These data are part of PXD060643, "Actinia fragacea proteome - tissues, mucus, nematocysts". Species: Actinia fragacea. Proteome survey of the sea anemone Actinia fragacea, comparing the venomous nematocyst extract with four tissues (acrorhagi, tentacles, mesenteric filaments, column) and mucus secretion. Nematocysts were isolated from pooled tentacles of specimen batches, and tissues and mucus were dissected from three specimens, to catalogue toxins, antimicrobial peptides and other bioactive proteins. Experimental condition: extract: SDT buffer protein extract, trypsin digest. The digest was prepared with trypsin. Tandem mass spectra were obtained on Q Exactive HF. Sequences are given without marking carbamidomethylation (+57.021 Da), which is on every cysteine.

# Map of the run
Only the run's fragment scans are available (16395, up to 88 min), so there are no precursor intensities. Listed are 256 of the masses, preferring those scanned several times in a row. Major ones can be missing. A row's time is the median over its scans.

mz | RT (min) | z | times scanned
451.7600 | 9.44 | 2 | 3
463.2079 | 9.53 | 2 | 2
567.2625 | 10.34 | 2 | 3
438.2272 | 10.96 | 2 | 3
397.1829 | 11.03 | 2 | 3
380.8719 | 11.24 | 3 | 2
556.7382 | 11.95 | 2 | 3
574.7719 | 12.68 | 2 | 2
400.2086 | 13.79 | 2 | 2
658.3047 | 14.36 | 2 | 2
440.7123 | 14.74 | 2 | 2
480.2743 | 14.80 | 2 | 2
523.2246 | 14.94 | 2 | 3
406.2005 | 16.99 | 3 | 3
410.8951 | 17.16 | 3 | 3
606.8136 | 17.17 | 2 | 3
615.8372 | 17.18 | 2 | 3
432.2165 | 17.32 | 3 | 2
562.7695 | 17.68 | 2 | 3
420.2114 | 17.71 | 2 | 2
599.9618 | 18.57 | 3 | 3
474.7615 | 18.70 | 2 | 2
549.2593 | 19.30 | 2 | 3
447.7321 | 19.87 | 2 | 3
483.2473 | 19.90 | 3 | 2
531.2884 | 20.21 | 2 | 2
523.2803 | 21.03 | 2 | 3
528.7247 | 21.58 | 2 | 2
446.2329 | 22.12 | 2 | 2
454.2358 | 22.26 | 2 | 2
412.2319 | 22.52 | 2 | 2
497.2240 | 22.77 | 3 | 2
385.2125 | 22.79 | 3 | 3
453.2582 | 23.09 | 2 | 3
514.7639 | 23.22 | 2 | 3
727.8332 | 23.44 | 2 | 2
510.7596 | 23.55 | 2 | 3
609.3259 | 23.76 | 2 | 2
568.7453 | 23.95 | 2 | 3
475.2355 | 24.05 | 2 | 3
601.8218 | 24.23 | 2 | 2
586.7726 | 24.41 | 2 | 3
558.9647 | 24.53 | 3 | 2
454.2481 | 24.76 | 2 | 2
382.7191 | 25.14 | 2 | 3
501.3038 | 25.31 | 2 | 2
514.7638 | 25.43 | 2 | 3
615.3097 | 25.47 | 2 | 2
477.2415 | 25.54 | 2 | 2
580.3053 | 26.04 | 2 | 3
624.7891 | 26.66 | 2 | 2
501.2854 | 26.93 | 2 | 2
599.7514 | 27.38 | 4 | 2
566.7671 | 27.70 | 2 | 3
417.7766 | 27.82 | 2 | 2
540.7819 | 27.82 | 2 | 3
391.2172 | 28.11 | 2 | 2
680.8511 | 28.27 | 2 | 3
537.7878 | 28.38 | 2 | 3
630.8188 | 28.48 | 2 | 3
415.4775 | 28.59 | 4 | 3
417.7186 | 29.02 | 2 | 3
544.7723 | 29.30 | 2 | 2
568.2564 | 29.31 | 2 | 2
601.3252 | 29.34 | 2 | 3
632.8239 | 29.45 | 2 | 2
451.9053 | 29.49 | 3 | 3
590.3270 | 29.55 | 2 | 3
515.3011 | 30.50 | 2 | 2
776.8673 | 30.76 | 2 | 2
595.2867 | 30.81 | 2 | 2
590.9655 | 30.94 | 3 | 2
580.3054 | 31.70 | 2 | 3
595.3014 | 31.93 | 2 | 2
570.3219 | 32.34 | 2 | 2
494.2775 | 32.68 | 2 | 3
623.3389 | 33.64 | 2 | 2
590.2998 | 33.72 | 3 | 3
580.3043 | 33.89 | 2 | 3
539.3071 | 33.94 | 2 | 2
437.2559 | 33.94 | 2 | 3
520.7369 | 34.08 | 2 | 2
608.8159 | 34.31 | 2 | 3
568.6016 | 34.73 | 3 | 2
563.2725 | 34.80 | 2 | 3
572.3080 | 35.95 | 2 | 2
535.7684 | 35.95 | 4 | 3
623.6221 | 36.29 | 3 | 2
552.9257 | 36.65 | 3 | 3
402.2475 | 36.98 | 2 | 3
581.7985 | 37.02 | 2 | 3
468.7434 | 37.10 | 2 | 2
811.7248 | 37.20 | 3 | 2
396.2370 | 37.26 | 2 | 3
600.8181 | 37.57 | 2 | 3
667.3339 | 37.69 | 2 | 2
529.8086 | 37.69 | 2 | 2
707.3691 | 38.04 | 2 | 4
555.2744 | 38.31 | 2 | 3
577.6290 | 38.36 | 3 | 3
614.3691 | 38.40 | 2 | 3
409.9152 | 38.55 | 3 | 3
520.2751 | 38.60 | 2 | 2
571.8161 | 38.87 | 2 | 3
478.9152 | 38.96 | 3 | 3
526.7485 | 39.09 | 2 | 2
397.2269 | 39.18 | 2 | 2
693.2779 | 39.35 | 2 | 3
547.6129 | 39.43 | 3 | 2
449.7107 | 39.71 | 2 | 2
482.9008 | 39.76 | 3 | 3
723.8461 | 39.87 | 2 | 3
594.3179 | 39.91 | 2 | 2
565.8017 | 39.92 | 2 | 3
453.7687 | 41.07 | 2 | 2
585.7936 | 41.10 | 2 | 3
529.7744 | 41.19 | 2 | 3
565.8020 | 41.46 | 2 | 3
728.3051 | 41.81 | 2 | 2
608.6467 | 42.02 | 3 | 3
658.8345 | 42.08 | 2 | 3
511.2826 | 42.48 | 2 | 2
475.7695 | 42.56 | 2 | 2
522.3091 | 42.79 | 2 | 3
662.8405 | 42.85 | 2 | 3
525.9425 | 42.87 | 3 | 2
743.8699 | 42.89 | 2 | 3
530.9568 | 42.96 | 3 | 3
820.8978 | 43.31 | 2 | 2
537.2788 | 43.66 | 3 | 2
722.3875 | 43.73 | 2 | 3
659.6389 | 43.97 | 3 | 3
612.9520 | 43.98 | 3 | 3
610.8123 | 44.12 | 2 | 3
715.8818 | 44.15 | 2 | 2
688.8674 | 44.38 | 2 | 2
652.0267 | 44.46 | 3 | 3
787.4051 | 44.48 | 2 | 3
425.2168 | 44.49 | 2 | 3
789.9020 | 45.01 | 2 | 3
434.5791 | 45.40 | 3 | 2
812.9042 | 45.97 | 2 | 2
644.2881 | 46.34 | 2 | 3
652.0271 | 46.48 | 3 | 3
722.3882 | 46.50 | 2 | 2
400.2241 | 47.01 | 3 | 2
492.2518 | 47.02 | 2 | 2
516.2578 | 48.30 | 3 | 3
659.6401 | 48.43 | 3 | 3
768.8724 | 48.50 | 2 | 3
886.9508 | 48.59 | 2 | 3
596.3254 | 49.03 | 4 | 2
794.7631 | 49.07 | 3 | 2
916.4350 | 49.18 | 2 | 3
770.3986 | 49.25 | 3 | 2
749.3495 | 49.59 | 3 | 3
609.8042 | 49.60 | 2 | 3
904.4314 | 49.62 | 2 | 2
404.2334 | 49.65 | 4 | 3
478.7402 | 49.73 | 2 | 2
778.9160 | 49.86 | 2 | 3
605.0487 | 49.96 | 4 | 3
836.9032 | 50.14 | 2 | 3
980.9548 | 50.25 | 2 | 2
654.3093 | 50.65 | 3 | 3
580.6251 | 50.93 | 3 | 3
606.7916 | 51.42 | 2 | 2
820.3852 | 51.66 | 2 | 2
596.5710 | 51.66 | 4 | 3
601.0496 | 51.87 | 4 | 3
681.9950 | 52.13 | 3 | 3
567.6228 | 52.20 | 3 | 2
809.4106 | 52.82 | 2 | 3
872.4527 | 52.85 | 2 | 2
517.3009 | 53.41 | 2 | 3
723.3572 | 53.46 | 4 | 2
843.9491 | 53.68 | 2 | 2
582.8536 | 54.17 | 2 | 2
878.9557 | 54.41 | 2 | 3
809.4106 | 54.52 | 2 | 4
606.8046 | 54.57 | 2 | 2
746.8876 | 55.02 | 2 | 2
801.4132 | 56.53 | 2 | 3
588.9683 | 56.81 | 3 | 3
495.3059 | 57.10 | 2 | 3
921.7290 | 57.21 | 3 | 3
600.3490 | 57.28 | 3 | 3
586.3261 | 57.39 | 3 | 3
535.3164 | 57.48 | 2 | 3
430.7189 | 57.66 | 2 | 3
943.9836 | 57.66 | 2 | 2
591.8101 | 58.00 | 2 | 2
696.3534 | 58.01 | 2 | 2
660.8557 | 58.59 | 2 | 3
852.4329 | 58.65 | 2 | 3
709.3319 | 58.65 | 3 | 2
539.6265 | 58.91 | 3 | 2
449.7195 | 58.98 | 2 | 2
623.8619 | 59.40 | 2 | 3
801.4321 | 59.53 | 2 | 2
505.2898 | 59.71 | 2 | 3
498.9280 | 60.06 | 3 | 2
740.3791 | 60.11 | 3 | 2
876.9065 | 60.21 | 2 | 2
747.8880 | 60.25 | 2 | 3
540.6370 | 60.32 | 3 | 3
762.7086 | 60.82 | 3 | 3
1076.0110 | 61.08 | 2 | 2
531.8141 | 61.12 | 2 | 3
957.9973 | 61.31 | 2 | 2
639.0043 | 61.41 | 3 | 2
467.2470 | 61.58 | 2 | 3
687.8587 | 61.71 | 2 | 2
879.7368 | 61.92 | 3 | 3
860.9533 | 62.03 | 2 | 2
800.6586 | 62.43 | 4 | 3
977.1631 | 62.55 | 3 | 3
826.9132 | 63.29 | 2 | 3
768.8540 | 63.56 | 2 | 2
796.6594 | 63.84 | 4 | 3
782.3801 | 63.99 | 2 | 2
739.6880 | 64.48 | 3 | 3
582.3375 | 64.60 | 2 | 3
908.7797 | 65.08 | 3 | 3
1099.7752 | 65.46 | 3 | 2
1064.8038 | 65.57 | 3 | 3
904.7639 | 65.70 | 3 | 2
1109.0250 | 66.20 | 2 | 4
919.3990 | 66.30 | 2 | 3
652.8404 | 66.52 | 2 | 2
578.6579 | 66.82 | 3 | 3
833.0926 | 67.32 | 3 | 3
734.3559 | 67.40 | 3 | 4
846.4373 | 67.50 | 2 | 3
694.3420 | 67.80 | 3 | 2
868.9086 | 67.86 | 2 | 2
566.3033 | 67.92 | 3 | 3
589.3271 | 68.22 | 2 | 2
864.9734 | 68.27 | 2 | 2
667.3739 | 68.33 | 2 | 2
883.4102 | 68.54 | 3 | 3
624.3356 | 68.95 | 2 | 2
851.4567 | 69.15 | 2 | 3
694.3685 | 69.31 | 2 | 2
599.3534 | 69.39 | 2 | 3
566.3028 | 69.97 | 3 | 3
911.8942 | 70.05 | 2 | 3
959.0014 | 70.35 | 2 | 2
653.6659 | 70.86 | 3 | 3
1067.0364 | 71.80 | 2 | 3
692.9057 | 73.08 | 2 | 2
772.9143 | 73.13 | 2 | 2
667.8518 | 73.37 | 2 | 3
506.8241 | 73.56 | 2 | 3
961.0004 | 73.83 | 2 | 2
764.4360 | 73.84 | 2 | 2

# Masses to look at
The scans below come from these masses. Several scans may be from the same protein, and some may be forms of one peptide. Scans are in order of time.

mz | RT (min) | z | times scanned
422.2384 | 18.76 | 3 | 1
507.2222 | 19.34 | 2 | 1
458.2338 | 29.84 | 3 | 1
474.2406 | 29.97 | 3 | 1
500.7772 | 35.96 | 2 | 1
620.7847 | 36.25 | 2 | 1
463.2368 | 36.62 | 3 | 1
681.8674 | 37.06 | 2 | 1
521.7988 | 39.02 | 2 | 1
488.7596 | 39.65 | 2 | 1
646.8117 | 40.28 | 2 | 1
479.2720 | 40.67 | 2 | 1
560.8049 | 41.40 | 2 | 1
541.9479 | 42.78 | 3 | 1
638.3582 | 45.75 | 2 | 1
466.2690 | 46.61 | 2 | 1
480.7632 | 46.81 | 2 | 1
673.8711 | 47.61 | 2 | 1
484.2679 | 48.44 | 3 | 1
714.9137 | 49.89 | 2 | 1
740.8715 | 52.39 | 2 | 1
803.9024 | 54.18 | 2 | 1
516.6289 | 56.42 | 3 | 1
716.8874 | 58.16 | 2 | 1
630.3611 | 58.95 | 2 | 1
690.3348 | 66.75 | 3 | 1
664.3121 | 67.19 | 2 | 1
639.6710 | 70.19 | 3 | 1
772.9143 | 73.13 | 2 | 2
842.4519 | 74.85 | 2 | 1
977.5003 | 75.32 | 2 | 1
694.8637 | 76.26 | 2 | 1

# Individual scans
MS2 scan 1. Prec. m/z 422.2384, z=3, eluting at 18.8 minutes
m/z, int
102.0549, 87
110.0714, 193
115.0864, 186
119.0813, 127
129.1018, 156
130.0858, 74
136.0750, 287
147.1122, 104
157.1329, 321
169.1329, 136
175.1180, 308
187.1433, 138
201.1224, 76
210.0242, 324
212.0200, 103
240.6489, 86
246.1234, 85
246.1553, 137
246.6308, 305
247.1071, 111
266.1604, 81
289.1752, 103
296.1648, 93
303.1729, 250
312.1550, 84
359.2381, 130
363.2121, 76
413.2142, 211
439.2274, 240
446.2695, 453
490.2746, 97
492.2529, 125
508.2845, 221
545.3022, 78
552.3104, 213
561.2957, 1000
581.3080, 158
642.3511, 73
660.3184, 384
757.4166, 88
Proposed peptide: KHEIPVDSLAR
Certainty: very high, 99%
Other possibilities: none
Source protein: Acyl-CoA dehydrogenase family member 10-like (LOC116292790, A0A6P8HTJ2, Actinia tenebrosa)
Fragment annotation:
- 102.05: immonium E
- 110.07: immonium H
- 175.12: y1
- 201.12: int(SL)
- 246.16: y2
- 266.16: b2
- 303.17: b5^2+
- 312.16: int(PVD)
- 359.24: y3
- 446.27: y4
- 490.27: b4-H2O
- 508.28: b4
- 561.30: y5
- 642.35: y6-H2O
- 757.42: y7

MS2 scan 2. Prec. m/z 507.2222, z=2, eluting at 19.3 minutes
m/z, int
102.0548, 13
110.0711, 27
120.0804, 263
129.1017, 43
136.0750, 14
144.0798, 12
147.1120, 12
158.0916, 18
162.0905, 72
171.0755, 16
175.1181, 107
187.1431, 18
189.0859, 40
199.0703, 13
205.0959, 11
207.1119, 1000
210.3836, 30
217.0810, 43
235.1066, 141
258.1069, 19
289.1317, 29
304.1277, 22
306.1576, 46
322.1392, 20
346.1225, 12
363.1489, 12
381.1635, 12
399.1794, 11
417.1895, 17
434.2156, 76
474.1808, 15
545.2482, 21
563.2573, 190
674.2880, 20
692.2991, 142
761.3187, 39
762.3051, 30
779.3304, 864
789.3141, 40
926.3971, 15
Proposed peptide: SFSEEQMR
Certainty: very high, 99%
Other possibilities: none
Source protein: Transgelin-3-like (LOC116290246, A0A6P8H9H3, Actinia tenebrosa)
Fragment annotation:
- 102.05: immonium E
- 120.08: immonium F
- 158.09: y1-NH3
- 175.12: y1
- 189.09: int(SE-CO)
- 199.07: int(SE-H2O)
- 207.11: a2
- 217.08: int(SE)
- 235.11: b2
- 258.11: int(EQ)
- 289.13: y2-NH3
- 304.13: b3-H2O
- 306.16: y2
- 322.14: b3
- 346.12: int(SEE)
- 381.16: y6-H2O^2+
- 417.19: y3-NH3
- 434.22: y3
- 474.18: int(SEEQ)
- 545.25: y4-H2O
- 563.26: y4
- 674.29: y5-H2O
- 692.30: y5
- 761.32: y6-H2O
- 762.31: y6-NH3
- 779.33: y6
- 926.40: y7

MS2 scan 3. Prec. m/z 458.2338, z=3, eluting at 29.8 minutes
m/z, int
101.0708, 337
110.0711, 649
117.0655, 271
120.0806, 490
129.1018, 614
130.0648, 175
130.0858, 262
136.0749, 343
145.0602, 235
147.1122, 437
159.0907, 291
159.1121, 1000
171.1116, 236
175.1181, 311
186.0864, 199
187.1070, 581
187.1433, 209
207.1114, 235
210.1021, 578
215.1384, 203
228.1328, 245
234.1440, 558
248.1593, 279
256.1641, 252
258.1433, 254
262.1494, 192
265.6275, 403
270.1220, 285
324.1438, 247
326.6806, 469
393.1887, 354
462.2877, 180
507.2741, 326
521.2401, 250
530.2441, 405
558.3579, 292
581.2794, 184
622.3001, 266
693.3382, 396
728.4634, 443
Proposed peptide: GSWHLVADSSVSK
Certainty: very high, 99%
Other possibilities: none
Source protein: Hemicentin-1-like (LOC116297261, A0A6P8I0R0, Actinia tenebrosa)
Fragment annotation:
- 110.07: immonium H
- 117.07: a2
- 129.10: y1-H2O
- 130.09: y1-NH3
- 145.06: b2
- 147.11: y1
- 159.09: immonium W
- 234.14: y2
- 507.27: y5
- 581.28: b5
- 622.30: y6
- 693.34: y7

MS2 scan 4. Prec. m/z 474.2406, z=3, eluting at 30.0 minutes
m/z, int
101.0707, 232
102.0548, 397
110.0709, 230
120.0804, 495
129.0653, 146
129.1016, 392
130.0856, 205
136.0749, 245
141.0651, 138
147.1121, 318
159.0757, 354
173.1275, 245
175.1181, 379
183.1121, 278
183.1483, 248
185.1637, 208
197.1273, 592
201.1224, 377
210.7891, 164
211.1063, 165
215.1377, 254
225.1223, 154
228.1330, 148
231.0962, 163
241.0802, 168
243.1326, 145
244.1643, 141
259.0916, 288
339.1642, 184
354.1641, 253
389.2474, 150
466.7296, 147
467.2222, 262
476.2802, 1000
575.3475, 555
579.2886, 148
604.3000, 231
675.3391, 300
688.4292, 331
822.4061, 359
Proposed peptide: ELEVQFAEGDRK
Certainty: high, 90%
Other possibilities: none
Source protein: Serine/arginine-rich splicing factor 10 (LOC116305439, A0A6P8IZL3, Actinia tenebrosa)
Fragment annotation:
- 101.07: immonium Q
- 102.05: a1
- 120.08: immonium F
- 129.10: y1-H2O
- 130.09: y1-NH3
- 147.11: y1
- 215.14: a2
- 225.12: b2-H2O
- 243.13: b2
- 354.16: b3-H2O
- 466.73: y8-H2O^2+
- 467.22: y8-NH3^2+
- 604.30: y5
- 675.34: y6
- 822.41: y7

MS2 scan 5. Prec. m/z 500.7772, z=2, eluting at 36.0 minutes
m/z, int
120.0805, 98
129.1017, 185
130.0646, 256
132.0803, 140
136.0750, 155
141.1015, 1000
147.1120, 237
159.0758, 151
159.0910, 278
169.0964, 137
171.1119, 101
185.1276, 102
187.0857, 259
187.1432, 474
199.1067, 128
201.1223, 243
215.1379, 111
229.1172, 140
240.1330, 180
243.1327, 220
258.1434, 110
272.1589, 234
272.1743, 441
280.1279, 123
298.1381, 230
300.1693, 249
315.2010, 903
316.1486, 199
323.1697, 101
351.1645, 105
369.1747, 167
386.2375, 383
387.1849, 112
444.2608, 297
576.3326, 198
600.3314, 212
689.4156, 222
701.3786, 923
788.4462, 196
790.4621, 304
Proposed peptide: LWTVDAPAK
Certainty: very high, 99%
Other possibilities: none
Source protein: Hemicentin-1-like (LOC116297261, A0A6P8I0R0, Actinia tenebrosa)
Fragment annotation:
- 129.10: y1-H2O
- 147.11: y1
- 159.09: immonium W
- 201.12: y2-NH3
- 240.13: int(APA)
- 272.17: a2
- 298.14: int(TVD-H2O)
- 300.17: b2
- 315.20: y3
- 316.15: int(TVD)
- 386.24: y4
- 387.18: int(TVDA)
- 600.33: y6
- 701.38: y7

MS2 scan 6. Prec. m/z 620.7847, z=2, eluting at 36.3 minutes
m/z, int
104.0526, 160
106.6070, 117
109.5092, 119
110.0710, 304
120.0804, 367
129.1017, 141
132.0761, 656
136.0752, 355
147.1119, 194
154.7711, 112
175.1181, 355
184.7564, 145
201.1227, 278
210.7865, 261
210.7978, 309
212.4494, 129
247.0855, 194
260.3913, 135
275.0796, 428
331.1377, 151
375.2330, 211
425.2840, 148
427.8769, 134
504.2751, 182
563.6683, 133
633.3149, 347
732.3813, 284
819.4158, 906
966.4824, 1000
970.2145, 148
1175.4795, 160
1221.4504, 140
Proposed peptide: NCFSVEESIR
Certainty: very high, 99%
Other possibilities: none
Source protein: Protein ZNRD2-like (LOC116297032, A0A6P8I0G7, Actinia tenebrosa)
Fragment annotation:
- 120.08: immonium F
- 175.12: y1
- 201.12: int(SI)
- 247.09: a2
- 275.08: b2
- 375.23: y3
- 504.28: y4
- 633.31: y5
- 732.38: y6
- 819.42: y7
- 966.48: y8

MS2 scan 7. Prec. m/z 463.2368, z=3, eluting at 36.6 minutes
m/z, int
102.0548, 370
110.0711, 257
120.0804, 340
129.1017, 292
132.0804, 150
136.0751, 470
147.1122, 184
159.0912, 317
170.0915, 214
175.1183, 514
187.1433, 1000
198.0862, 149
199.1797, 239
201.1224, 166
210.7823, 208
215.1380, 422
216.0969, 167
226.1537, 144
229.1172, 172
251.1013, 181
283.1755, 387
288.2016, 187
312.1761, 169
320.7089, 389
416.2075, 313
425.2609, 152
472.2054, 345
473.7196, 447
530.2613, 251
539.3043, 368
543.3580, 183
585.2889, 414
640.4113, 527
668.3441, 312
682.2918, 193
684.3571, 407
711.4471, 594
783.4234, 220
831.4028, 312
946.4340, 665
Proposed peptide: GGTLIDYENHLR
Certainty: very high, 99%
Other possibilities: none
Source protein: UTP--glucose-1-phosphate uridylyltransferase (LOC116294383, A0A6P8HQL2, Actinia tenebrosa)
Fragment annotation:
- 102.05: immonium E
- 110.07: immonium H
- 136.08: immonium Y
- 175.12: y1
- 198.09: b3-H2O
- 216.10: b3
- 288.20: y2
- 416.21: y6^2+
- 425.26: y3
- 473.72: y7^2+
- 530.26: y8^2+
- 539.30: y4
- 668.34: y5
- 831.40: y6
- 946.43: y7

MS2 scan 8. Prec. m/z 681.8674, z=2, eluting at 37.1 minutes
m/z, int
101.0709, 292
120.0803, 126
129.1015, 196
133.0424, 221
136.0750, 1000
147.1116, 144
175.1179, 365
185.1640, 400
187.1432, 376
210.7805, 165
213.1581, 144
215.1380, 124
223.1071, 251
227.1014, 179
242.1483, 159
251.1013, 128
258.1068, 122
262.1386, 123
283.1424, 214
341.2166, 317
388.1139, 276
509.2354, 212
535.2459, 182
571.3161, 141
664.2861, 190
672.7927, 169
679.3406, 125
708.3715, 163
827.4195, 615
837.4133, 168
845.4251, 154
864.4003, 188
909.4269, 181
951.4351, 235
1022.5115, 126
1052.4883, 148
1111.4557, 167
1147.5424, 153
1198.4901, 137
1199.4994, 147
Proposed peptide: VIQLETAVGSAM(ox)K
Certainty: very high, 99%
Other possibilities: none
Source protein: UTP--glucose-1-phosphate uridylyltransferase (LOC116294383, A0A6P8HQL2, Actinia tenebrosa)
Fragment annotation:
- 101.07: immonium Q
- 129.10: y1-H2O
- 147.11: y1
- 185.16: a2
- 213.16: b2
- 341.22: b3
- 509.24: y5
- 679.34: y7
- 845.43: y9-CH4SO
- 909.43: y9
- 1022.51: y10

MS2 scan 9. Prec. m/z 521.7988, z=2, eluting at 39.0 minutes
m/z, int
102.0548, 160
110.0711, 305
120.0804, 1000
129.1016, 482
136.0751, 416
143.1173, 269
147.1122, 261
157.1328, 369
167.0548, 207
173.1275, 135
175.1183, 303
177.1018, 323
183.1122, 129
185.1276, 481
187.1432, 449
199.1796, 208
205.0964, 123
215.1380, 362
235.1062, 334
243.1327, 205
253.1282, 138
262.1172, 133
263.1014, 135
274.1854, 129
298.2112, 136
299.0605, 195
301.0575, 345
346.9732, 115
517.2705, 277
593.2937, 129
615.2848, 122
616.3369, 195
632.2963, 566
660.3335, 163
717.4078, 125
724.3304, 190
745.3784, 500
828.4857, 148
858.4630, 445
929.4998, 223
Proposed peptide: LALIDNEVR
Certainty: very high, 99%
Other possibilities: none
Source protein: Uncharacterized protein LOC116291718 (LOC116291718, A0A6P8HIT8, Actinia tenebrosa)
Fragment annotation:
- 102.05: immonium E
- 157.13: a2
- 175.12: y1
- 185.13: b2
- 274.19: y2
- 298.21: b3
- 517.27: y4
- 632.30: y5
- 745.38: y6
- 858.46: y7
- 929.50: y8

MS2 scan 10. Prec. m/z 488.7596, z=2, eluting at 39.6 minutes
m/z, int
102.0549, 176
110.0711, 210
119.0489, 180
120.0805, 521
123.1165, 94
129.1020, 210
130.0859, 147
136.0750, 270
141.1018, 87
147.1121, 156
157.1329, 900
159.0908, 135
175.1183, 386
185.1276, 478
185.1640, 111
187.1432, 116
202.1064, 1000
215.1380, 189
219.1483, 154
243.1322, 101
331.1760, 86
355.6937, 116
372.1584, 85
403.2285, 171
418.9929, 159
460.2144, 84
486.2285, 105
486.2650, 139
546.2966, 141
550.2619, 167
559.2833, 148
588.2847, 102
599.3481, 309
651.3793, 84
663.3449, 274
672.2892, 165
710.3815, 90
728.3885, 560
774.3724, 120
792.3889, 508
Proposed peptide: ALELM(ox)LDR
Certainty: very high, 99%
Other possibilities: none
Source protein: Acyl-CoA dehydrogenase family member 10-like (LOC116292790, A0A6P8HTJ2, Actinia tenebrosa)
Fragment annotation:
- 102.05: immonium E
- 157.13: a2
- 175.12: y1
- 185.13: b2
- 403.23: y3
- 486.27: y4-CH4SO
- 550.26: y4
- 599.35: y5-CH4SO
- 663.34: y5
- 728.39: y6-CH4SO
- 774.37: y6-H2O
- 792.39: y6

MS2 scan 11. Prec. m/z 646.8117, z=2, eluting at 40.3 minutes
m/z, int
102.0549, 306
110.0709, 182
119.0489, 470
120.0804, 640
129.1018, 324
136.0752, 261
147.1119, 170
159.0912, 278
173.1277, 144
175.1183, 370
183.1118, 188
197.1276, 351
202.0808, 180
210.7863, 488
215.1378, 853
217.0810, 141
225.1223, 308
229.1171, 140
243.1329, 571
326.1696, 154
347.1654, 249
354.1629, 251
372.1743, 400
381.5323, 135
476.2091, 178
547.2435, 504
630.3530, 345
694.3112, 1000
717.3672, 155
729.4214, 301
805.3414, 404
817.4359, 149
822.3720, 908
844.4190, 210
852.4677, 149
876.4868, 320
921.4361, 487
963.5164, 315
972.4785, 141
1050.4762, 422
Against scan 4, this peptide measures about 128.09 Da lighter. The peaks in common include scan 4's b2. Shifted by that mass: that scan's y5 to 476.21 (y4 here), y6 to 547.24 (y5 here), y7 to 694.31 (y6 here).
Proposed peptide: ELEVQFAEGDR
Certainty: very high, 99%
Other possibilities: none
Source protein: Serine/arginine-rich splicing factor 10 (LOC116305439, A0A6P8IZL3, Actinia tenebrosa)
Fragment annotation:
- 102.05: a1
- 120.08: immonium F
- 175.12: y1
- 215.14: a2
- 225.12: b2-H2O
- 229.12: int(EV)
- 243.13: b2
- 347.17: y3
- 354.16: b3-H2O
- 372.17: b3
- 476.21: y4
- 547.24: y5
- 694.31: y6
- 805.34: y7-NH3
- 822.37: y7
- 921.44: y8
- 1050.48: y9

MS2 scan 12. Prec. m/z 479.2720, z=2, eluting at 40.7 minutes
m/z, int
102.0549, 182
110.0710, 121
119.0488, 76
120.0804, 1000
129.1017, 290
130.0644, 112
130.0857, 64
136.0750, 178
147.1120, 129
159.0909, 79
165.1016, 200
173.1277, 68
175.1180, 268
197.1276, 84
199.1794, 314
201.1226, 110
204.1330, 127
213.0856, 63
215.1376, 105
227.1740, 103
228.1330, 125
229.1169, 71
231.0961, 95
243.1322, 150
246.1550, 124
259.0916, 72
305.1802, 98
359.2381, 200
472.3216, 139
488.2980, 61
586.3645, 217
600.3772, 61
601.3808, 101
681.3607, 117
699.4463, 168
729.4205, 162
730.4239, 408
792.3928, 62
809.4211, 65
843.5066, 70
Proposed peptide: EELNLLAR
Certainty: very high, 99%
Other possibilities: none
Source protein: Protein OSCP1-like (LOC116303898, A0A6P8IR72, Actinia tenebrosa)
Fragment annotation:
- 102.05: a1
- 175.12: y1
- 231.10: a2
- 246.16: y2
- 259.09: b2
- 359.24: y3
- 472.32: y4
- 586.36: y5
- 699.45: y6

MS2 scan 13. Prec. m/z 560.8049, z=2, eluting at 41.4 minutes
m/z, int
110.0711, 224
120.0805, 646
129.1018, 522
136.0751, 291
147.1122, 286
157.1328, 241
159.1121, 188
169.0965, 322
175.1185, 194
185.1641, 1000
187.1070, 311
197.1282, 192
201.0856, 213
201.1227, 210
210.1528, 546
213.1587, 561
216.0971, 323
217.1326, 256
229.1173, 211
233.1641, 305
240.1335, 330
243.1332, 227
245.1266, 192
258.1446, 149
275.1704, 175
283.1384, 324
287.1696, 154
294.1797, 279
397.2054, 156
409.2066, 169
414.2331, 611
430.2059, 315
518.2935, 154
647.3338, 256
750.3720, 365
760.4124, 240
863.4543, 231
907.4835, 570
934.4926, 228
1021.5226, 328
Proposed peptide: VSALNNIDFK
Certainty: very high, 99%
Other possibilities: none
Source protein: Hemicentin-1-like (LOC116297261, A0A6P8I0R0, Actinia tenebrosa)
Fragment annotation:
- 120.08: immonium F
- 129.10: y1-H2O
- 147.11: y1
- 159.11: a2
- 169.10: b2-H2O
- 187.11: b2
- 240.13: b3-H2O
- 258.14: b3
- 294.18: y2
- 409.21: y3
- 750.37: y6
- 863.45: y7
- 934.49: y8
- 1021.52: y9

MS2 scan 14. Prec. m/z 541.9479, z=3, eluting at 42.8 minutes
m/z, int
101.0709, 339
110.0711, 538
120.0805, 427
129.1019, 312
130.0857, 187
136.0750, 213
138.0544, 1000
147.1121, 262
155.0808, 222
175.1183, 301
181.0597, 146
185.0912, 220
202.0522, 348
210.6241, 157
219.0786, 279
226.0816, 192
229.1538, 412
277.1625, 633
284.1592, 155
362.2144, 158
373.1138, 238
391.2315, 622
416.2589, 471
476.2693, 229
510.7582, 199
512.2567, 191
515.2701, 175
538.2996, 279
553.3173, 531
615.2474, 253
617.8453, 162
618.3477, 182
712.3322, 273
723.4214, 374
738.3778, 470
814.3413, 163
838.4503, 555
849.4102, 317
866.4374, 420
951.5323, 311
Proposed peptide: QNM(ox)PSVIDGIHALGR
Certainty: very high, 99%
Other possibilities: none
Source protein: Transgelin-3-like (LOC116290246, A0A6P8H9H3, Actinia tenebrosa)
Fragment annotation:
- 101.07: a1
- 110.07: immonium H
- 175.12: y1
- 226.08: b2-NH3
- 277.16: y5^2+
- 284.16: int(PSV)
- 362.21: y7^2+
- 373.11: b3-NH3
- 416.26: y4
- 476.27: y9^2+
- 553.32: y5
- 617.85: y12^2+
- 618.35: y12^2+ M+1
- 723.42: y7
- 838.45: y8
- 951.53: y9
Likely also present: AM(ox)QAEFPFK/2 at m/z 542.76, with y1 147.11, b2 219.08, y3 391.23, y4 538.30, y6 738.38, y7 866.44

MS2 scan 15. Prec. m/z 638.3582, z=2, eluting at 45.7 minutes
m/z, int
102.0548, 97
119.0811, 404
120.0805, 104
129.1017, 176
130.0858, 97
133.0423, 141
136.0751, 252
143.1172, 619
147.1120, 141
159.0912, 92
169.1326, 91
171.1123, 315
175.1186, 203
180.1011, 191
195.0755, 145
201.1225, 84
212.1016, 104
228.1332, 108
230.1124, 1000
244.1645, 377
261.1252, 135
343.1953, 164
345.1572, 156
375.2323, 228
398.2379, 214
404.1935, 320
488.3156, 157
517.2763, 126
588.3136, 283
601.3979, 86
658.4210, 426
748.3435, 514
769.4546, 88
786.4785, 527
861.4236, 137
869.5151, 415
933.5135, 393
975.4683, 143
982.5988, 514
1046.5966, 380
Proposed peptide: TQIM(ox)QGLLSIR
Certainty: very high, 99%
Other possibilities: none
Source protein: Hemicentin-1-like (LOC116297261, A0A6P8I0R0, Actinia tenebrosa)
Fragment annotation:
- 175.12: y1
- 212.10: b2-H2O
- 230.11: b2
- 343.20: b3
- 375.23: y3
- 488.32: y4
- 601.40: y5
- 658.42: y6
- 769.45: y7-NH3
- 786.48: y7
- 869.52: y8-CH4SO
- 933.51: y8
- 982.60: y9-CH4SO
- 1046.60: y9
Likely also present: GLENLCALCPK/2 at m/z 637.81, with y1 147.11, b2 171.11, y2 244.16, y3 404.19, y4 517.28, y5 588.31, y6 748.34, y7 861.42, y8 975.47

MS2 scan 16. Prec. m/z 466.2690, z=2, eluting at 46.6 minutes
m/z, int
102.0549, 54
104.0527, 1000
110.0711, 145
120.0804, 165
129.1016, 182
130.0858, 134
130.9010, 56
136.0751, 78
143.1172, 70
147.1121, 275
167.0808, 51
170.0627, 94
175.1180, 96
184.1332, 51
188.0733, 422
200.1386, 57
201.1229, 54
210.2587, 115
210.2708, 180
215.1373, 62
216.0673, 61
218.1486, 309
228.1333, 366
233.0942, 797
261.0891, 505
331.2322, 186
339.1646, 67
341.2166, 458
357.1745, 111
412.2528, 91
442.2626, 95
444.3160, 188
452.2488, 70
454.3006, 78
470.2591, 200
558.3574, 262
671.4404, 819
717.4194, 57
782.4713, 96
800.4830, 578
Proposed peptide: MELNLLAK
Certainty: very high, 99%
Other possibilities: none
Source protein: Prefoldin subunit 3 (LOC116286305, A0A6P8H7D5, Actinia tenebrosa)
Fragment annotation:
- 102.05: immonium E
- 104.05: immonium M
- 129.10: y1-H2O
- 130.09: y1-NH3
- 147.11: y1
- 200.14: y2-H2O
- 201.12: y2-NH3
- 218.15: y2
- 228.13: int(LN)
- 233.09: a2
- 261.09: b2
- 331.23: y3
- 339.16: int(ELN-H2O)
- 341.22: int(LNL)
- 357.17: int(ELN)
- 412.25: int(NLLA)
- 444.32: y4
- 454.30: int(LNLL)
- 470.26: int(ELNL)
- 558.36: y5
- 671.44: y6
- 782.47: y7-H2O
- 800.48: y7

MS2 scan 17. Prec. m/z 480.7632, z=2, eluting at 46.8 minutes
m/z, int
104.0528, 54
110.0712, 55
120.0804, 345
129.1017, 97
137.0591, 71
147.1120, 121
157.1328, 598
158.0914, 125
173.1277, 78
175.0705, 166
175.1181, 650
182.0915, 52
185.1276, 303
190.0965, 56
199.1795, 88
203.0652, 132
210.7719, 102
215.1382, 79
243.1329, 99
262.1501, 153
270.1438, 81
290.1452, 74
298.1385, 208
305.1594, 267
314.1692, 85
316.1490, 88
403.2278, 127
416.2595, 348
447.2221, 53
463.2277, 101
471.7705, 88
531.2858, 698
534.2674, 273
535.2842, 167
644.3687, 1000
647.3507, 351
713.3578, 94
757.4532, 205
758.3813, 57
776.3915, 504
Against scan 10, this peptide measures about 15.99 Da lighter. The peaks in common include that scan's b2, y1 and y3. Shifted by that mass: that scan's y4 to 534.27, y5 to 647.35, y6 to 776.39.
Proposed peptide: ALELMLDR
Certainty: very high, 99%
Other possibilities: none
Source protein: Acyl-CoA dehydrogenase family member 10-like (LOC116292790, A0A6P8HTJ2, Actinia tenebrosa)
Fragment annotation:
- 104.05: immonium M
- 157.13: a2
- 158.09: y1-NH3
- 175.12: y1
- 185.13: b2
- 290.15: y2
- 314.17: b3
- 403.23: y3
- 534.27: y4
- 647.35: y5
- 758.38: y6-H2O
- 776.39: y6

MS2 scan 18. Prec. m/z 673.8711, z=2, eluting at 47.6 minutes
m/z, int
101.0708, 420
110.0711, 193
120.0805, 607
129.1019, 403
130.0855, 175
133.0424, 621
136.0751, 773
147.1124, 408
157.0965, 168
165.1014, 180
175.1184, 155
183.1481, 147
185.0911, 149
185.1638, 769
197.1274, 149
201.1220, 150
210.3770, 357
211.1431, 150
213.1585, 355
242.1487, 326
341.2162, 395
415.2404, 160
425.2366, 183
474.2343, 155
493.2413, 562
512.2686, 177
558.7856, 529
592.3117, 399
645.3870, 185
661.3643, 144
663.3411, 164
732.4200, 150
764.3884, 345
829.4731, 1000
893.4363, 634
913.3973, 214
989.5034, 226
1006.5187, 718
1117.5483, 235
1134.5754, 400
Compared with scan 8, the neutral mass is about 15.99 Da lighter. The peaks in common include scan 8's b2, b3 and y1. Moved by the same mass: scan 8's y5 to 493.24, y7 to 663.34, y9 to 893.44, y10 to 1006.52.
Proposed peptide: VIQLETAVGSAMK
Certainty: very high, 99%
Other possibilities: none
Source protein: UTP--glucose-1-phosphate uridylyltransferase (LOC116294383, A0A6P8HQL2, Actinia tenebrosa)
Fragment annotation:
- 101.07: immonium Q
- 129.10: y1-H2O
- 130.09: y1-NH3
- 147.11: y1
- 157.10: int(VG)
- 185.16: a2
- 213.16: b2
- 242.15: int(IQ)
- 341.22: b3
- 493.24: y5
- 558.79: y11-H2O^2+
- 592.31: y6
- 663.34: y7
- 764.39: y8
- 893.44: y9
- 1006.52: y10
- 1117.55: y11-NH3
- 1134.58: y11

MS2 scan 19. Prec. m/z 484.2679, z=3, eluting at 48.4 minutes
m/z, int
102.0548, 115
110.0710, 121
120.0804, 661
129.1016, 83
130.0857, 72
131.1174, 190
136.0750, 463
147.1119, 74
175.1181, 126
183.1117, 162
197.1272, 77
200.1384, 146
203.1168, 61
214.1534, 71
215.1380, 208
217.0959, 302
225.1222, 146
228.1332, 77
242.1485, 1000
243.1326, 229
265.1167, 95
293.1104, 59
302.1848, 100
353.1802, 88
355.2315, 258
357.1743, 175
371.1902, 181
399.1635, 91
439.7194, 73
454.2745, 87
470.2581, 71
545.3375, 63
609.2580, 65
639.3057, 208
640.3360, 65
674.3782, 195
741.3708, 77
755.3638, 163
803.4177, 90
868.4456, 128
Proposed peptide: LENLLLDADGHIK
Certainty: very high, 99%
Other possibilities: none
Source protein: non-specific serine/threonine protein kinase (LOC116299811, A0A6P8IEL8, Actinia tenebrosa)
Fragment annotation:
- 102.05: immonium E
- 110.07: immonium H
- 129.10: y1-H2O
- 130.09: y1-NH3
- 147.11: y1
- 215.14: a2
- 225.12: b2-H2O
- 243.13: b2
- 357.17: b3
- 454.27: y4
- 470.26: b4
- 640.34: y6
- 755.36: y7
- 868.45: y8

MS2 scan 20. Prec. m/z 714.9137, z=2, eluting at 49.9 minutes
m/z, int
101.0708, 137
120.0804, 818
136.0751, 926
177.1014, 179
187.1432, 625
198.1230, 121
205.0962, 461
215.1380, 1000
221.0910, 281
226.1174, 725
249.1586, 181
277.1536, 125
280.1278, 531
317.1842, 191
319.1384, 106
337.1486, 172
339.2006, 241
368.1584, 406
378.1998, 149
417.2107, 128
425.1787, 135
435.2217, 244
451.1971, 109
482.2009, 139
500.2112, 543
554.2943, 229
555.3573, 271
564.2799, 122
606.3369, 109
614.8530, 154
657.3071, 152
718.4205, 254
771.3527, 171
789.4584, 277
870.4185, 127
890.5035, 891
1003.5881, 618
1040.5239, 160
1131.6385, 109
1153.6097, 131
Proposed peptide: ISPQITAYPAVIR
Certainty: very high, 99%
Other possibilities: none
Source protein: Hemicentin-1-like (LOC116297261, A0A6P8I0R0, Actinia tenebrosa)
Fragment annotation:
- 101.07: immonium Q
- 136.08: immonium Y
- 339.20: int(PQI)
- 555.36: y5
- 606.34: y11-NH3^2+
- 614.85: y11^2+
- 718.42: y6
- 789.46: y7
- 890.50: y8
- 1003.59: y9
- 1131.64: y10
Likely also present: YIIGLVNPQCPR/2 at m/z 715.38, with b2 277.15, y5 657.31, y6 771.35, y7 870.42, y9 1040.52, y10 1153.61

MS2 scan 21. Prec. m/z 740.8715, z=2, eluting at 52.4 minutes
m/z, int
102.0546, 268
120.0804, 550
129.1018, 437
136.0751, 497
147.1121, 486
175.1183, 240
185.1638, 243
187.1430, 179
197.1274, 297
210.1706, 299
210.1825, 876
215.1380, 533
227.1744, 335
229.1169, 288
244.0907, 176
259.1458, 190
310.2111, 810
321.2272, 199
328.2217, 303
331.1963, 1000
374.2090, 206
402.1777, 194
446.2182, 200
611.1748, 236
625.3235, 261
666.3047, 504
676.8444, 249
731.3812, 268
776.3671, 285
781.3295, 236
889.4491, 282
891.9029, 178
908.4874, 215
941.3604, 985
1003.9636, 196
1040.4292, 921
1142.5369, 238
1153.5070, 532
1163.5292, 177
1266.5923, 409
Proposed peptide: ITLLVCDGYDPSK
Certainty: very high, 99%
Other possibilities: none
Source protein: Protein scribble homolog (LOC116293185, A0A6P8HJ82, Actinia tenebrosa)
Fragment annotation:
- 129.10: y1-H2O
- 136.08: immonium Y
- 147.11: y1
- 187.14: a2
- 197.13: b2-H2O
- 215.14: b2
- 227.17: int(LL)
- 310.21: b3-H2O
- 328.22: b3
- 331.20: y3
- 446.22: y4
- 666.30: y6
- 781.33: y7
- 941.36: y8
- 1040.43: y9
- 1153.51: y10
- 1266.59: y11

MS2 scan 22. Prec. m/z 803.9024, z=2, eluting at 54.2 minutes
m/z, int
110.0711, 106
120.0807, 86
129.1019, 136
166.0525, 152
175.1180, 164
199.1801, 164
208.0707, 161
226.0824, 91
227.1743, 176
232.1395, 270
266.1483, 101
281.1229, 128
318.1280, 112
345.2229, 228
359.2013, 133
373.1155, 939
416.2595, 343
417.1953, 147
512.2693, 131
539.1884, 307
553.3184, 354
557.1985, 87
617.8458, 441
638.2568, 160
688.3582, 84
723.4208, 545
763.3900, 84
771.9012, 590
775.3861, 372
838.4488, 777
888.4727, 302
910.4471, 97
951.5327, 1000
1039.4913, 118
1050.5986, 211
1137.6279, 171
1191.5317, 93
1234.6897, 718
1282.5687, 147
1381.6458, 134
Compared with scan 14, this peptide measures about 17.03 Da lighter. Shared peaks include scan 14's y1, y4, y5, y7, y8, y9 and y12^2+.
Proposed peptide: (pyro)-QNM(ox)PSVIDGIHALGR
Certainty: very high, 99%
Other possibilities: none
Source protein: Transgelin-3-like (LOC116290246, A0A6P8H9H3, Actinia tenebrosa)
Fragment annotation:
- 110.07: immonium H
- 175.12: y1
- 208.07: b2-H2O
- 226.08: b2
- 232.14: y2
- 345.22: y3
- 373.12: b3
- 416.26: y4
- 512.27: int(PSVID)
- 539.19: b5-H2O
- 553.32: y5
- 557.20: b5
- 617.85: y12^2+
- 638.26: b6-H2O
- 723.42: y7
- 771.90: p-CH4SO^2+
- 838.45: y8
- 951.53: y9
- 1050.60: y10
- 1137.63: y11
- 1191.53: b11
- 1234.69: y12

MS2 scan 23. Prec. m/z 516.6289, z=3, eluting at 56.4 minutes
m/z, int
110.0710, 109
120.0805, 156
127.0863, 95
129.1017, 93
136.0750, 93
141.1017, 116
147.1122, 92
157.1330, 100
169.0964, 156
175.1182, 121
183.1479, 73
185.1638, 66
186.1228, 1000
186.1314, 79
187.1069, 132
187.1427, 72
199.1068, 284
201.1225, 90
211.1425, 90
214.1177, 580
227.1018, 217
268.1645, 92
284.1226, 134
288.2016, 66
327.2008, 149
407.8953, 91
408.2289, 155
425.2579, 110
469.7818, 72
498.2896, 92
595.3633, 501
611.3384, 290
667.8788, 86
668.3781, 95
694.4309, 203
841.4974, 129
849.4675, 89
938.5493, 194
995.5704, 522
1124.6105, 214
Proposed peptide: NVLPEGPFVGIHLR
Certainty: very high, 99%
Other possibilities: none
Source protein: GDP-fucose protein O-fucosyltransferase 1 (LOC116291946, A0A6P8HQV5, Actinia tenebrosa)
Fragment annotation:
- 110.07: immonium H
- 120.08: immonium F
- 175.12: y1
- 183.15: int(LP-CO)
- 186.12: a2
- 199.11: int(PE-CO)
- 211.14: int(LP)
- 214.12: b2
- 227.10: int(PE)
- 284.12: int(PEG)
- 288.20: y2
- 327.20: b3
- 407.90: y11^3+
- 408.23: y3-NH3
- 425.26: y3
- 469.78: y8^2+
- 498.29: y9^2+
- 595.36: y5
- 611.34: y11^2+
- 667.88: y12^2+
- 668.38: y12^2+ M+1
- 694.43: y6
- 841.50: y7
- 938.55: y8
- 995.57: y9
- 1124.61: y10

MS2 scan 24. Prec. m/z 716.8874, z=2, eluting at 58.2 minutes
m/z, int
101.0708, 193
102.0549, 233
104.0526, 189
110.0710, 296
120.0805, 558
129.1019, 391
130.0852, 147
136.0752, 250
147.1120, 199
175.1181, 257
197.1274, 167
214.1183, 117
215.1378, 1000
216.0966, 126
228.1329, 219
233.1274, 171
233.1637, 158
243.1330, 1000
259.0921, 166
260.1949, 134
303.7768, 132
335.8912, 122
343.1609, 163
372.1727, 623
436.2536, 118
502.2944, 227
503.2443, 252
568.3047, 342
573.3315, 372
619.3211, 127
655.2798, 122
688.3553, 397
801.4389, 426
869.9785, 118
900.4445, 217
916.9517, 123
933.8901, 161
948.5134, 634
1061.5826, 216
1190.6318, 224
Proposed peptide: LEELFLDANQIK
Certainty: very high, 99%
Other possibilities: none
Source protein: Protein scribble homolog (LOC116293185, A0A6P8HJ82, Actinia tenebrosa)
Fragment annotation:
- 101.07: immonium Q
- 102.05: immonium E
- 120.08: immonium F
- 129.10: y1-H2O
- 130.09: y1-NH3
- 147.11: y1
- 215.14: a2
- 243.13: b2
- 259.09: int(EE)
- 260.19: y2
- 372.17: b3
- 502.29: y4
- 573.33: y5
- 688.36: y6
- 801.44: y7
- 948.51: y8
- 1061.58: y9
- 1190.63: y10

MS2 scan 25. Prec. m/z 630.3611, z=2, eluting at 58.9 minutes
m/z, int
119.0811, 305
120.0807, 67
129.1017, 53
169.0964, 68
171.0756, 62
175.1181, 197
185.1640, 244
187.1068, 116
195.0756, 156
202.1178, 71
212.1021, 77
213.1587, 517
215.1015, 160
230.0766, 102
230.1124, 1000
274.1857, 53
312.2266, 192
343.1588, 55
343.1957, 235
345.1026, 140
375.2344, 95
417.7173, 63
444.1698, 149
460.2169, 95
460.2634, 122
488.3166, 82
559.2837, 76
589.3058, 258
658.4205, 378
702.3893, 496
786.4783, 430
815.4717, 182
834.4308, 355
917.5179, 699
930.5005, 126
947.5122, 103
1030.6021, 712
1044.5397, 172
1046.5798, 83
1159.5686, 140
Relative to scan 15, the neutral mass is about 15.99 Da lighter. The peaks in common include scan 15's b2, b3, y1, y3, y4, y6 and y7. Shifted by that mass: scan 15's y8 to 917.52, y9 to 1030.60.
Proposed peptide: TQIMQGLLSIR
Certainty: very high, 99%
Other possibilities: none
Source protein: Hemicentin-1-like (LOC116297261, A0A6P8I0R0, Actinia tenebrosa)
Fragment annotation:
- 175.12: y1
- 202.12: a2
- 212.10: b2-H2O
- 230.11: b2
- 343.20: b3
- 375.23: y3
- 488.32: y4
- 658.42: y6
- 786.48: y7
- 917.52: y8
- 1030.60: y9

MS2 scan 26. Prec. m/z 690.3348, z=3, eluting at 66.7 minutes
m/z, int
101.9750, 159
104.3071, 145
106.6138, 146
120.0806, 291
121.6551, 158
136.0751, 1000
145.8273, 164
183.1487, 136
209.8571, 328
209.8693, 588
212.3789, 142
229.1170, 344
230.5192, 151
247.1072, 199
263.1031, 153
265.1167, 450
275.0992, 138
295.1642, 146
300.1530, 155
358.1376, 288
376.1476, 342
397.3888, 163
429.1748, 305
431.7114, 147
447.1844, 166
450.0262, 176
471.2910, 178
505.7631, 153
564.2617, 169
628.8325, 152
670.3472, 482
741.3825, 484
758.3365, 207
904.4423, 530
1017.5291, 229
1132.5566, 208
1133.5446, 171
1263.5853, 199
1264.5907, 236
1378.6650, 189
Proposed peptide: EYTAVELMDLYAGESHLK
Certainty: high, 90%
Other possibilities: none
Source protein: Phenylalanine--tRNA ligase beta subunit (LOC116300149, A0A6P8IBR1, Actinia tenebrosa)
Fragment annotation:
- 136.08: immonium Y
- 229.12: int(VE)
- 265.12: a2
- 275.10: b2-H2O
- 300.15: int(AVE)
- 376.15: b3-H2O
- 447.18: b4-H2O
- 564.26: b5
- 670.35: y6
- 741.38: y7
- 904.44: y8
- 1017.53: y9
- 1132.56: y10
- 1263.59: y11
- 1264.59: y11 M+1

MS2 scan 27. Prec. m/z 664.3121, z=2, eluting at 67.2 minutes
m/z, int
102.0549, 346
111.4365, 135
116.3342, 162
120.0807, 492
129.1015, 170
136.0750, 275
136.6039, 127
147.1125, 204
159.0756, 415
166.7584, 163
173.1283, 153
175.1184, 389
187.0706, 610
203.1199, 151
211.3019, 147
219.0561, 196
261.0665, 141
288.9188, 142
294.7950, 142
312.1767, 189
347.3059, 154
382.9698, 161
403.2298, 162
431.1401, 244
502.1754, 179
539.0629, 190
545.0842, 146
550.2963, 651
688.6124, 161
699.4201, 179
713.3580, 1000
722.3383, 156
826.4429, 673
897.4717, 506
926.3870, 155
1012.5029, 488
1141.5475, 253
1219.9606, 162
Proposed peptide: DAEDALYFLDR
Certainty: very high, 99%
Other possibilities: none
Source protein: Serine/arginine-rich splicing factor 10 (LOC116305439, A0A6P8IZL3, Actinia tenebrosa)
Fragment annotation:
- 102.05: immonium E
- 120.08: immonium F
- 136.08: immonium Y
- 159.08: a2
- 175.12: y1
- 187.07: b2
- 403.23: y3
- 431.14: b4
- 502.18: b5
- 550.30: y4
- 713.36: y5
- 826.44: y6
- 897.47: y7
- 1012.50: y8
- 1141.55: y9

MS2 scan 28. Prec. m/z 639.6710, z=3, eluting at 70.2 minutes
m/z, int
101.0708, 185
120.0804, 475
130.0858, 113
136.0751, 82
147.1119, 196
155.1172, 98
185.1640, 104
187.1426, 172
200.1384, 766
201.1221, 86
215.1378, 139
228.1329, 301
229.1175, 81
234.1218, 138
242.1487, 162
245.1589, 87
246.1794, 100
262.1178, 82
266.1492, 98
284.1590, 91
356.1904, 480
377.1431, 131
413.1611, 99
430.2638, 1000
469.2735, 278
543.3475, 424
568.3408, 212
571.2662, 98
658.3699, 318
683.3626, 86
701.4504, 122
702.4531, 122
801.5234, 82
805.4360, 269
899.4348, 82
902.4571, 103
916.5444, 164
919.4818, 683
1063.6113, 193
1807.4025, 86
Proposed peptide: NIQLVDDTVNFDLPSVK
Certainty: very high, 99%
Other possibilities: none
Source protein: Hemicentin-1-like (LOC116297261, A0A6P8I0R0, Actinia tenebrosa)
Fragment annotation:
- 101.07: immonium Q
- 120.08: immonium F
- 130.09: y1-NH3
- 147.11: y1
- 200.14: a2
- 201.12: int(TV)
- 228.13: b2
- 229.12: int(DL)
- 234.12: int(NF-CO)
- 242.15: int(IQ)
- 246.18: y2
- 262.12: int(NF)
- 266.15: int(PSV-H2O)
- 284.16: int(PSV)
- 356.19: b3
- 377.14: int(NFD)
- 430.26: y4
- 469.27: b4
- 543.35: y5
- 568.34: b5
- 658.37: y6
- 683.36: b6
- 805.44: y7
- 899.43: b8
- 902.46: y8-NH3
- 919.48: y8

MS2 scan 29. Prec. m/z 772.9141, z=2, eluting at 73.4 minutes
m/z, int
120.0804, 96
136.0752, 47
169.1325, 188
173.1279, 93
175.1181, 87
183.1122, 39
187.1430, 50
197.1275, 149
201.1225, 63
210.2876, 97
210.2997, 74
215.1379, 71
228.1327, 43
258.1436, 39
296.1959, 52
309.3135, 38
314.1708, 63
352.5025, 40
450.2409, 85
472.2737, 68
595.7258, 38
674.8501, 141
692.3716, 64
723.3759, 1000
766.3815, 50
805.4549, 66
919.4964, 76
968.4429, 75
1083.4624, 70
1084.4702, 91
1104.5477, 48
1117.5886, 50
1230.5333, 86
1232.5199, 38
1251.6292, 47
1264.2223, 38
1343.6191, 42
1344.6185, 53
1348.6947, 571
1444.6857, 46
Proposed peptide: VPPGFQNILEGFAR
Certainty: very high, 99%
Other possibilities: none
Source protein: Claspin-like (LOC116292010, A0A6P8HR02, Actinia tenebrosa)
Fragment annotation:
- 120.08: immonium F
- 169.13: a2
- 175.12: y1
- 197.13: b2
- 228.13: int(NI)
- 450.24: y4
- 674.85: y12^2+
- 692.37: y6
- 723.38: y13^2+
- 805.45: y7
- 919.50: y8
- 1348.69: y12

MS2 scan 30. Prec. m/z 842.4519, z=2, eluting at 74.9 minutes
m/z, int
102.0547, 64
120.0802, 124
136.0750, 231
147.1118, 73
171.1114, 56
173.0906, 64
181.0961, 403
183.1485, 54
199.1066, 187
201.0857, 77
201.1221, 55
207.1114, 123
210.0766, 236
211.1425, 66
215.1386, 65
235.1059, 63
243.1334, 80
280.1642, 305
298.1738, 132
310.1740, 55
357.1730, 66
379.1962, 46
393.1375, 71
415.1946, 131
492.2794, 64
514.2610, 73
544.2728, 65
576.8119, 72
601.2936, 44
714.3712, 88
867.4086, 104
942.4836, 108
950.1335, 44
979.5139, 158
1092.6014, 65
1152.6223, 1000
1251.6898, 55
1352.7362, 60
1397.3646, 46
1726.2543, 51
Proposed peptide: SFPTVPLVELGSFYK
Certainty: very high, 99%
Other possibilities: none
Source protein: UTP--glucose-1-phosphate uridylyltransferase (LOC116294383, A0A6P8HQL2, Actinia tenebrosa)
Fragment annotation:
- 102.05: immonium E
- 120.08: immonium F
- 136.08: immonium Y
- 147.11: y1
- 171.11: int(LG)
- 181.10: int(PT-H2O)
- 183.15: int(PL-CO)
- 199.11: int(PT)
- 201.12: int(TV)
- 207.11: a2
- 211.14: int(PL)
- 215.14: int(EL-CO)
- 235.11: b2
- 243.13: int(EL)
- 280.16: int(PTV-H2O)
- 298.17: int(PTV)
- 310.17: y2
- 415.19: b4-H2O
- 514.26: b5-H2O
- 544.27: y4
- 576.81: y10^2+
- 601.29: y5
- 714.37: y6
- 942.48: y8
- 1152.62: y10
- 1251.69: y11
- 1352.74: y12

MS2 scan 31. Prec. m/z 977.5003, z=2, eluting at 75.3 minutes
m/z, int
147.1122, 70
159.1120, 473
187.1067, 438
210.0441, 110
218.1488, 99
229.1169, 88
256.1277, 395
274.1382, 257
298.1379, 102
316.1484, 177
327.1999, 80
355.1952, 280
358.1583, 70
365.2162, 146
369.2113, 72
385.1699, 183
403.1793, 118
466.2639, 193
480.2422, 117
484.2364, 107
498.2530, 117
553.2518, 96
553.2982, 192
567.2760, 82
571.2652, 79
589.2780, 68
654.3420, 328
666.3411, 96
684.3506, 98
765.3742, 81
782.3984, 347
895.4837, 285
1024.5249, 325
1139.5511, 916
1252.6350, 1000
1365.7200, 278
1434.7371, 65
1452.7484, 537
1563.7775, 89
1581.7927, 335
Proposed peptide: SVSVESLLDEIQTSTFAK
Certainty: very high, 99%
Other possibilities: none
Source protein: Acyl-CoA dehydrogenase family member 10-like (LOC116292790, A0A6P8HTJ2, Actinia tenebrosa)
Fragment annotation:
- 147.11: y1
- 159.11: a2
- 187.11: b2
- 218.15: y2
- 229.12: int(VE)
- 256.13: b3-H2O
- 274.14: b3
- 298.14: int(SVE-H2O)
- 316.15: int(SVE)
- 355.20: b4-H2O
- 358.16: int(LDE)
- 365.22: y3
- 403.18: int(SVES)
- 466.26: y4
- 484.24: b5-H2O
- 553.30: y5
- 571.27: b6-H2O
- 589.28: b6
- 654.34: y6
- 684.35: b7-H2O
- 765.37: y7-NH3
- 782.40: y7
- 895.48: y8
- 1024.52: y9
- 1139.55: y10
- 1252.64: y11
- 1365.72: y12
- 1434.74: y13-H2O
- 1452.75: y13
- 1563.78: y14-H2O
- 1581.79: y14

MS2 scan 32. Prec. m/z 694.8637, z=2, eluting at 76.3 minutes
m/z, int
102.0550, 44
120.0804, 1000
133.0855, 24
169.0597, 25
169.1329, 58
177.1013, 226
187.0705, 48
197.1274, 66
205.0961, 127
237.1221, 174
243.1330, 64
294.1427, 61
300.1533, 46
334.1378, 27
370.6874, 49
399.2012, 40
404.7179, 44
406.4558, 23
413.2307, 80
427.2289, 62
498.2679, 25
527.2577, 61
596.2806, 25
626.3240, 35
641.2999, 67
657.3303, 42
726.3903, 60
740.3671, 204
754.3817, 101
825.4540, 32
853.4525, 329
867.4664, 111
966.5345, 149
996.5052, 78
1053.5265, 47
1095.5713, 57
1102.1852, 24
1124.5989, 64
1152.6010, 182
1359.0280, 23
Proposed peptide: VPPGFQNILEGFA
Certainty: very high, 99%
Other possibilities: none
Source protein: Claspin-like (LOC116292010, A0A6P8HR02, Actinia tenebrosa)
Fragment annotation:
- 102.06: immonium E
- 120.08: immonium F
- 169.06: int(EG-H2O)
- 169.13: a2
- 177.10: int(GF-CO)
- 187.07: int(EG)
- 197.13: b2
- 205.10: int(GF)
- 237.12: y2
- 243.13: int(LE)
- 294.14: y3
- 300.15: int(LEG)
- 334.14: int(EGF)
- 399.20: int(PPGF)
- 498.27: b5
- 527.26: int(PPGFQ)
- 626.32: b6
- 641.30: int(PPGFQN)
- 657.33: int(PGFQNI)
- 740.37: b7
- 825.45: a8
- 853.45: b8
- 966.53: b9
- 1095.57: b10
- 1124.60: a11
- 1152.60: b11

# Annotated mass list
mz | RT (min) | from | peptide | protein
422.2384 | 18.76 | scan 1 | KHEIPVDSLAR | Acyl-CoA dehydrogenase family member 10-like (A0A6P8HTJ2)
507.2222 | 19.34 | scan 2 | SFSEEQMR | Transgelin-3-like (A0A6P8H9H3)
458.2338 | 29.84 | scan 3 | GSWHLVADSSVSK | Hemicentin-1-like (A0A6P8I0R0)
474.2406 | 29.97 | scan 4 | ELEVQFAEGDRK | Serine/arginine-rich splicing factor 10 (A0A6P8IZL3)
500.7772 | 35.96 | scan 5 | LWTVDAPAK | Hemicentin-1-like (A0A6P8I0R0)
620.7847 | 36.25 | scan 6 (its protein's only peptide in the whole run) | NCFSVEESIR | Protein ZNRD2-like (A0A6P8I0G7) (rests on one peptide)
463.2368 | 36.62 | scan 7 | GGTLIDYENHLR | UTP--glucose-1-phosphate uridylyltransferase (A0A6P8HQL2)
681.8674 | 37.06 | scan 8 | VIQLETAVGSAM(ox)K | UTP--glucose-1-phosphate uridylyltransferase (A0A6P8HQL2)
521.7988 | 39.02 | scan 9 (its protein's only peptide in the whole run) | LALIDNEVR | Uncharacterized protein LOC116291718 (A0A6P8HIT8) (rests on one peptide)
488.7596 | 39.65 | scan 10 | ALELM(ox)LDR | Acyl-CoA dehydrogenase family member 10-like (A0A6P8HTJ2)
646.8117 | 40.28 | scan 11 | ELEVQFAEGDR | Serine/arginine-rich splicing factor 10 (A0A6P8IZL3)
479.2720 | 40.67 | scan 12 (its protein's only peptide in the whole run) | EELNLLAR | Protein OSCP1-like (A0A6P8IR72) (rests on one peptide)
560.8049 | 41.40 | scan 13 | VSALNNIDFK | Hemicentin-1-like (A0A6P8I0R0)
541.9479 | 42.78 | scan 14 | QNM(ox)PSVIDGIHALGR | Transgelin-3-like (A0A6P8H9H3)
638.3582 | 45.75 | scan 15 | TQIM(ox)QGLLSIR | Hemicentin-1-like (A0A6P8I0R0)
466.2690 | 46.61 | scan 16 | MELNLLAK | Prefoldin subunit 3 (A0A6P8H7D5)
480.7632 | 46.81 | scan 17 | ALELMLDR | Acyl-CoA dehydrogenase family member 10-like (A0A6P8HTJ2)
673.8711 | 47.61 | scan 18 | VIQLETAVGSAMK | UTP--glucose-1-phosphate uridylyltransferase (A0A6P8HQL2)
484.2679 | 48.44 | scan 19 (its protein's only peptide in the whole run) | LENLLLDADGHIK | non-specific serine/threonine protein kinase (A0A6P8IEL8) (rests on one peptide)
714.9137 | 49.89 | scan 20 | ISPQITAYPAVIR | Hemicentin-1-like (A0A6P8I0R0)
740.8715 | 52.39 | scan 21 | ITLLVCDGYDPSK | Protein scribble homolog (A0A6P8HJ82)
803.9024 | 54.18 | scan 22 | (pyro)-QNM(ox)PSVIDGIHALGR | Transgelin-3-like (A0A6P8H9H3)
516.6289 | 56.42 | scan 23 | NVLPEGPFVGIHLR | GDP-fucose protein O-fucosyltransferase 1 (A0A6P8HQV5)
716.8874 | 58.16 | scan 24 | LEELFLDANQIK | Protein scribble homolog (A0A6P8HJ82)
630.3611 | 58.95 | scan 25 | TQIMQGLLSIR | Hemicentin-1-like (A0A6P8I0R0)
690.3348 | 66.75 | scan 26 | EYTAVELMDLYAGESHLK | Phenylalanine--tRNA ligase beta subunit (A0A6P8IBR1)
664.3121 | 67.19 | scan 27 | DAEDALYFLDR | Serine/arginine-rich splicing factor 10 (A0A6P8IZL3)
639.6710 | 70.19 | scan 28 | NIQLVDDTVNFDLPSVK | Hemicentin-1-like (A0A6P8I0R0)
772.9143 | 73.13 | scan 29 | VPPGFQNILEGFAR | Claspin-like (A0A6P8HR02)
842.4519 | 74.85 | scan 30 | SFPTVPLVELGSFYK | UTP--glucose-1-phosphate uridylyltransferase (A0A6P8HQL2)
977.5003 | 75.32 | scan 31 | SVSVESLLDEIQTSTFAK | Acyl-CoA dehydrogenase family member 10-like (A0A6P8HTJ2)
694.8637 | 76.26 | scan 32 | VPPGFQNILEGFA | Claspin-like (A0A6P8HR02)

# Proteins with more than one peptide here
- Scans 1, 10, 17 and 31: 3 peptides of Acyl-CoA dehydrogenase family member 10-like (LOC116292790, A0A6P8HTJ2, Actinia tenebrosa). These scans cover residues 108-125, 255-265 and 903-910 of its 1032 residues.
- Scans 2, 14 and 22: 2 peptides of Transgelin-3-like (LOC116290246, A0A6P8H9H3, Actinia tenebrosa). These scans cover residues 115-129 and 152-159 of its 167 residues.
- Scans 3, 5, 13, 15, 20, 25 and 28: 6 peptides of Hemicentin-1-like (LOC116297261, A0A6P8I0R0, Actinia tenebrosa). These scans cover residues 824-845, 852-861, 917-933 and 952-975 of its 1064 residues.
- Scans 4, 11 and 27: 3 peptides of Serine/arginine-rich splicing factor 10 (LOC116305439, A0A6P8IZL3, Actinia tenebrosa). These scans cover residues 63-73 and 80-91 of its 222 residues.
- Scans 7, 8, 18 and 30: 3 peptides of UTP--glucose-1-phosphate uridylyltransferase (LOC116294383, A0A6P8HQL2, Actinia tenebrosa). These scans cover residues 276-287, 349-361 and 407-421 of its 492 residues.
- Scans 21 and 24: 2 peptides of Protein scribble homolog (LOC116293185, A0A6P8HJ82, Actinia tenebrosa). These scans cover residues 38-49 and 1169-1181 of its 1408 residues.
- Scans 29 and 32: 2 peptides of Claspin-like (LOC116292010, A0A6P8HR02, Actinia tenebrosa). These scans cover residues 12-25 of its 465 residues.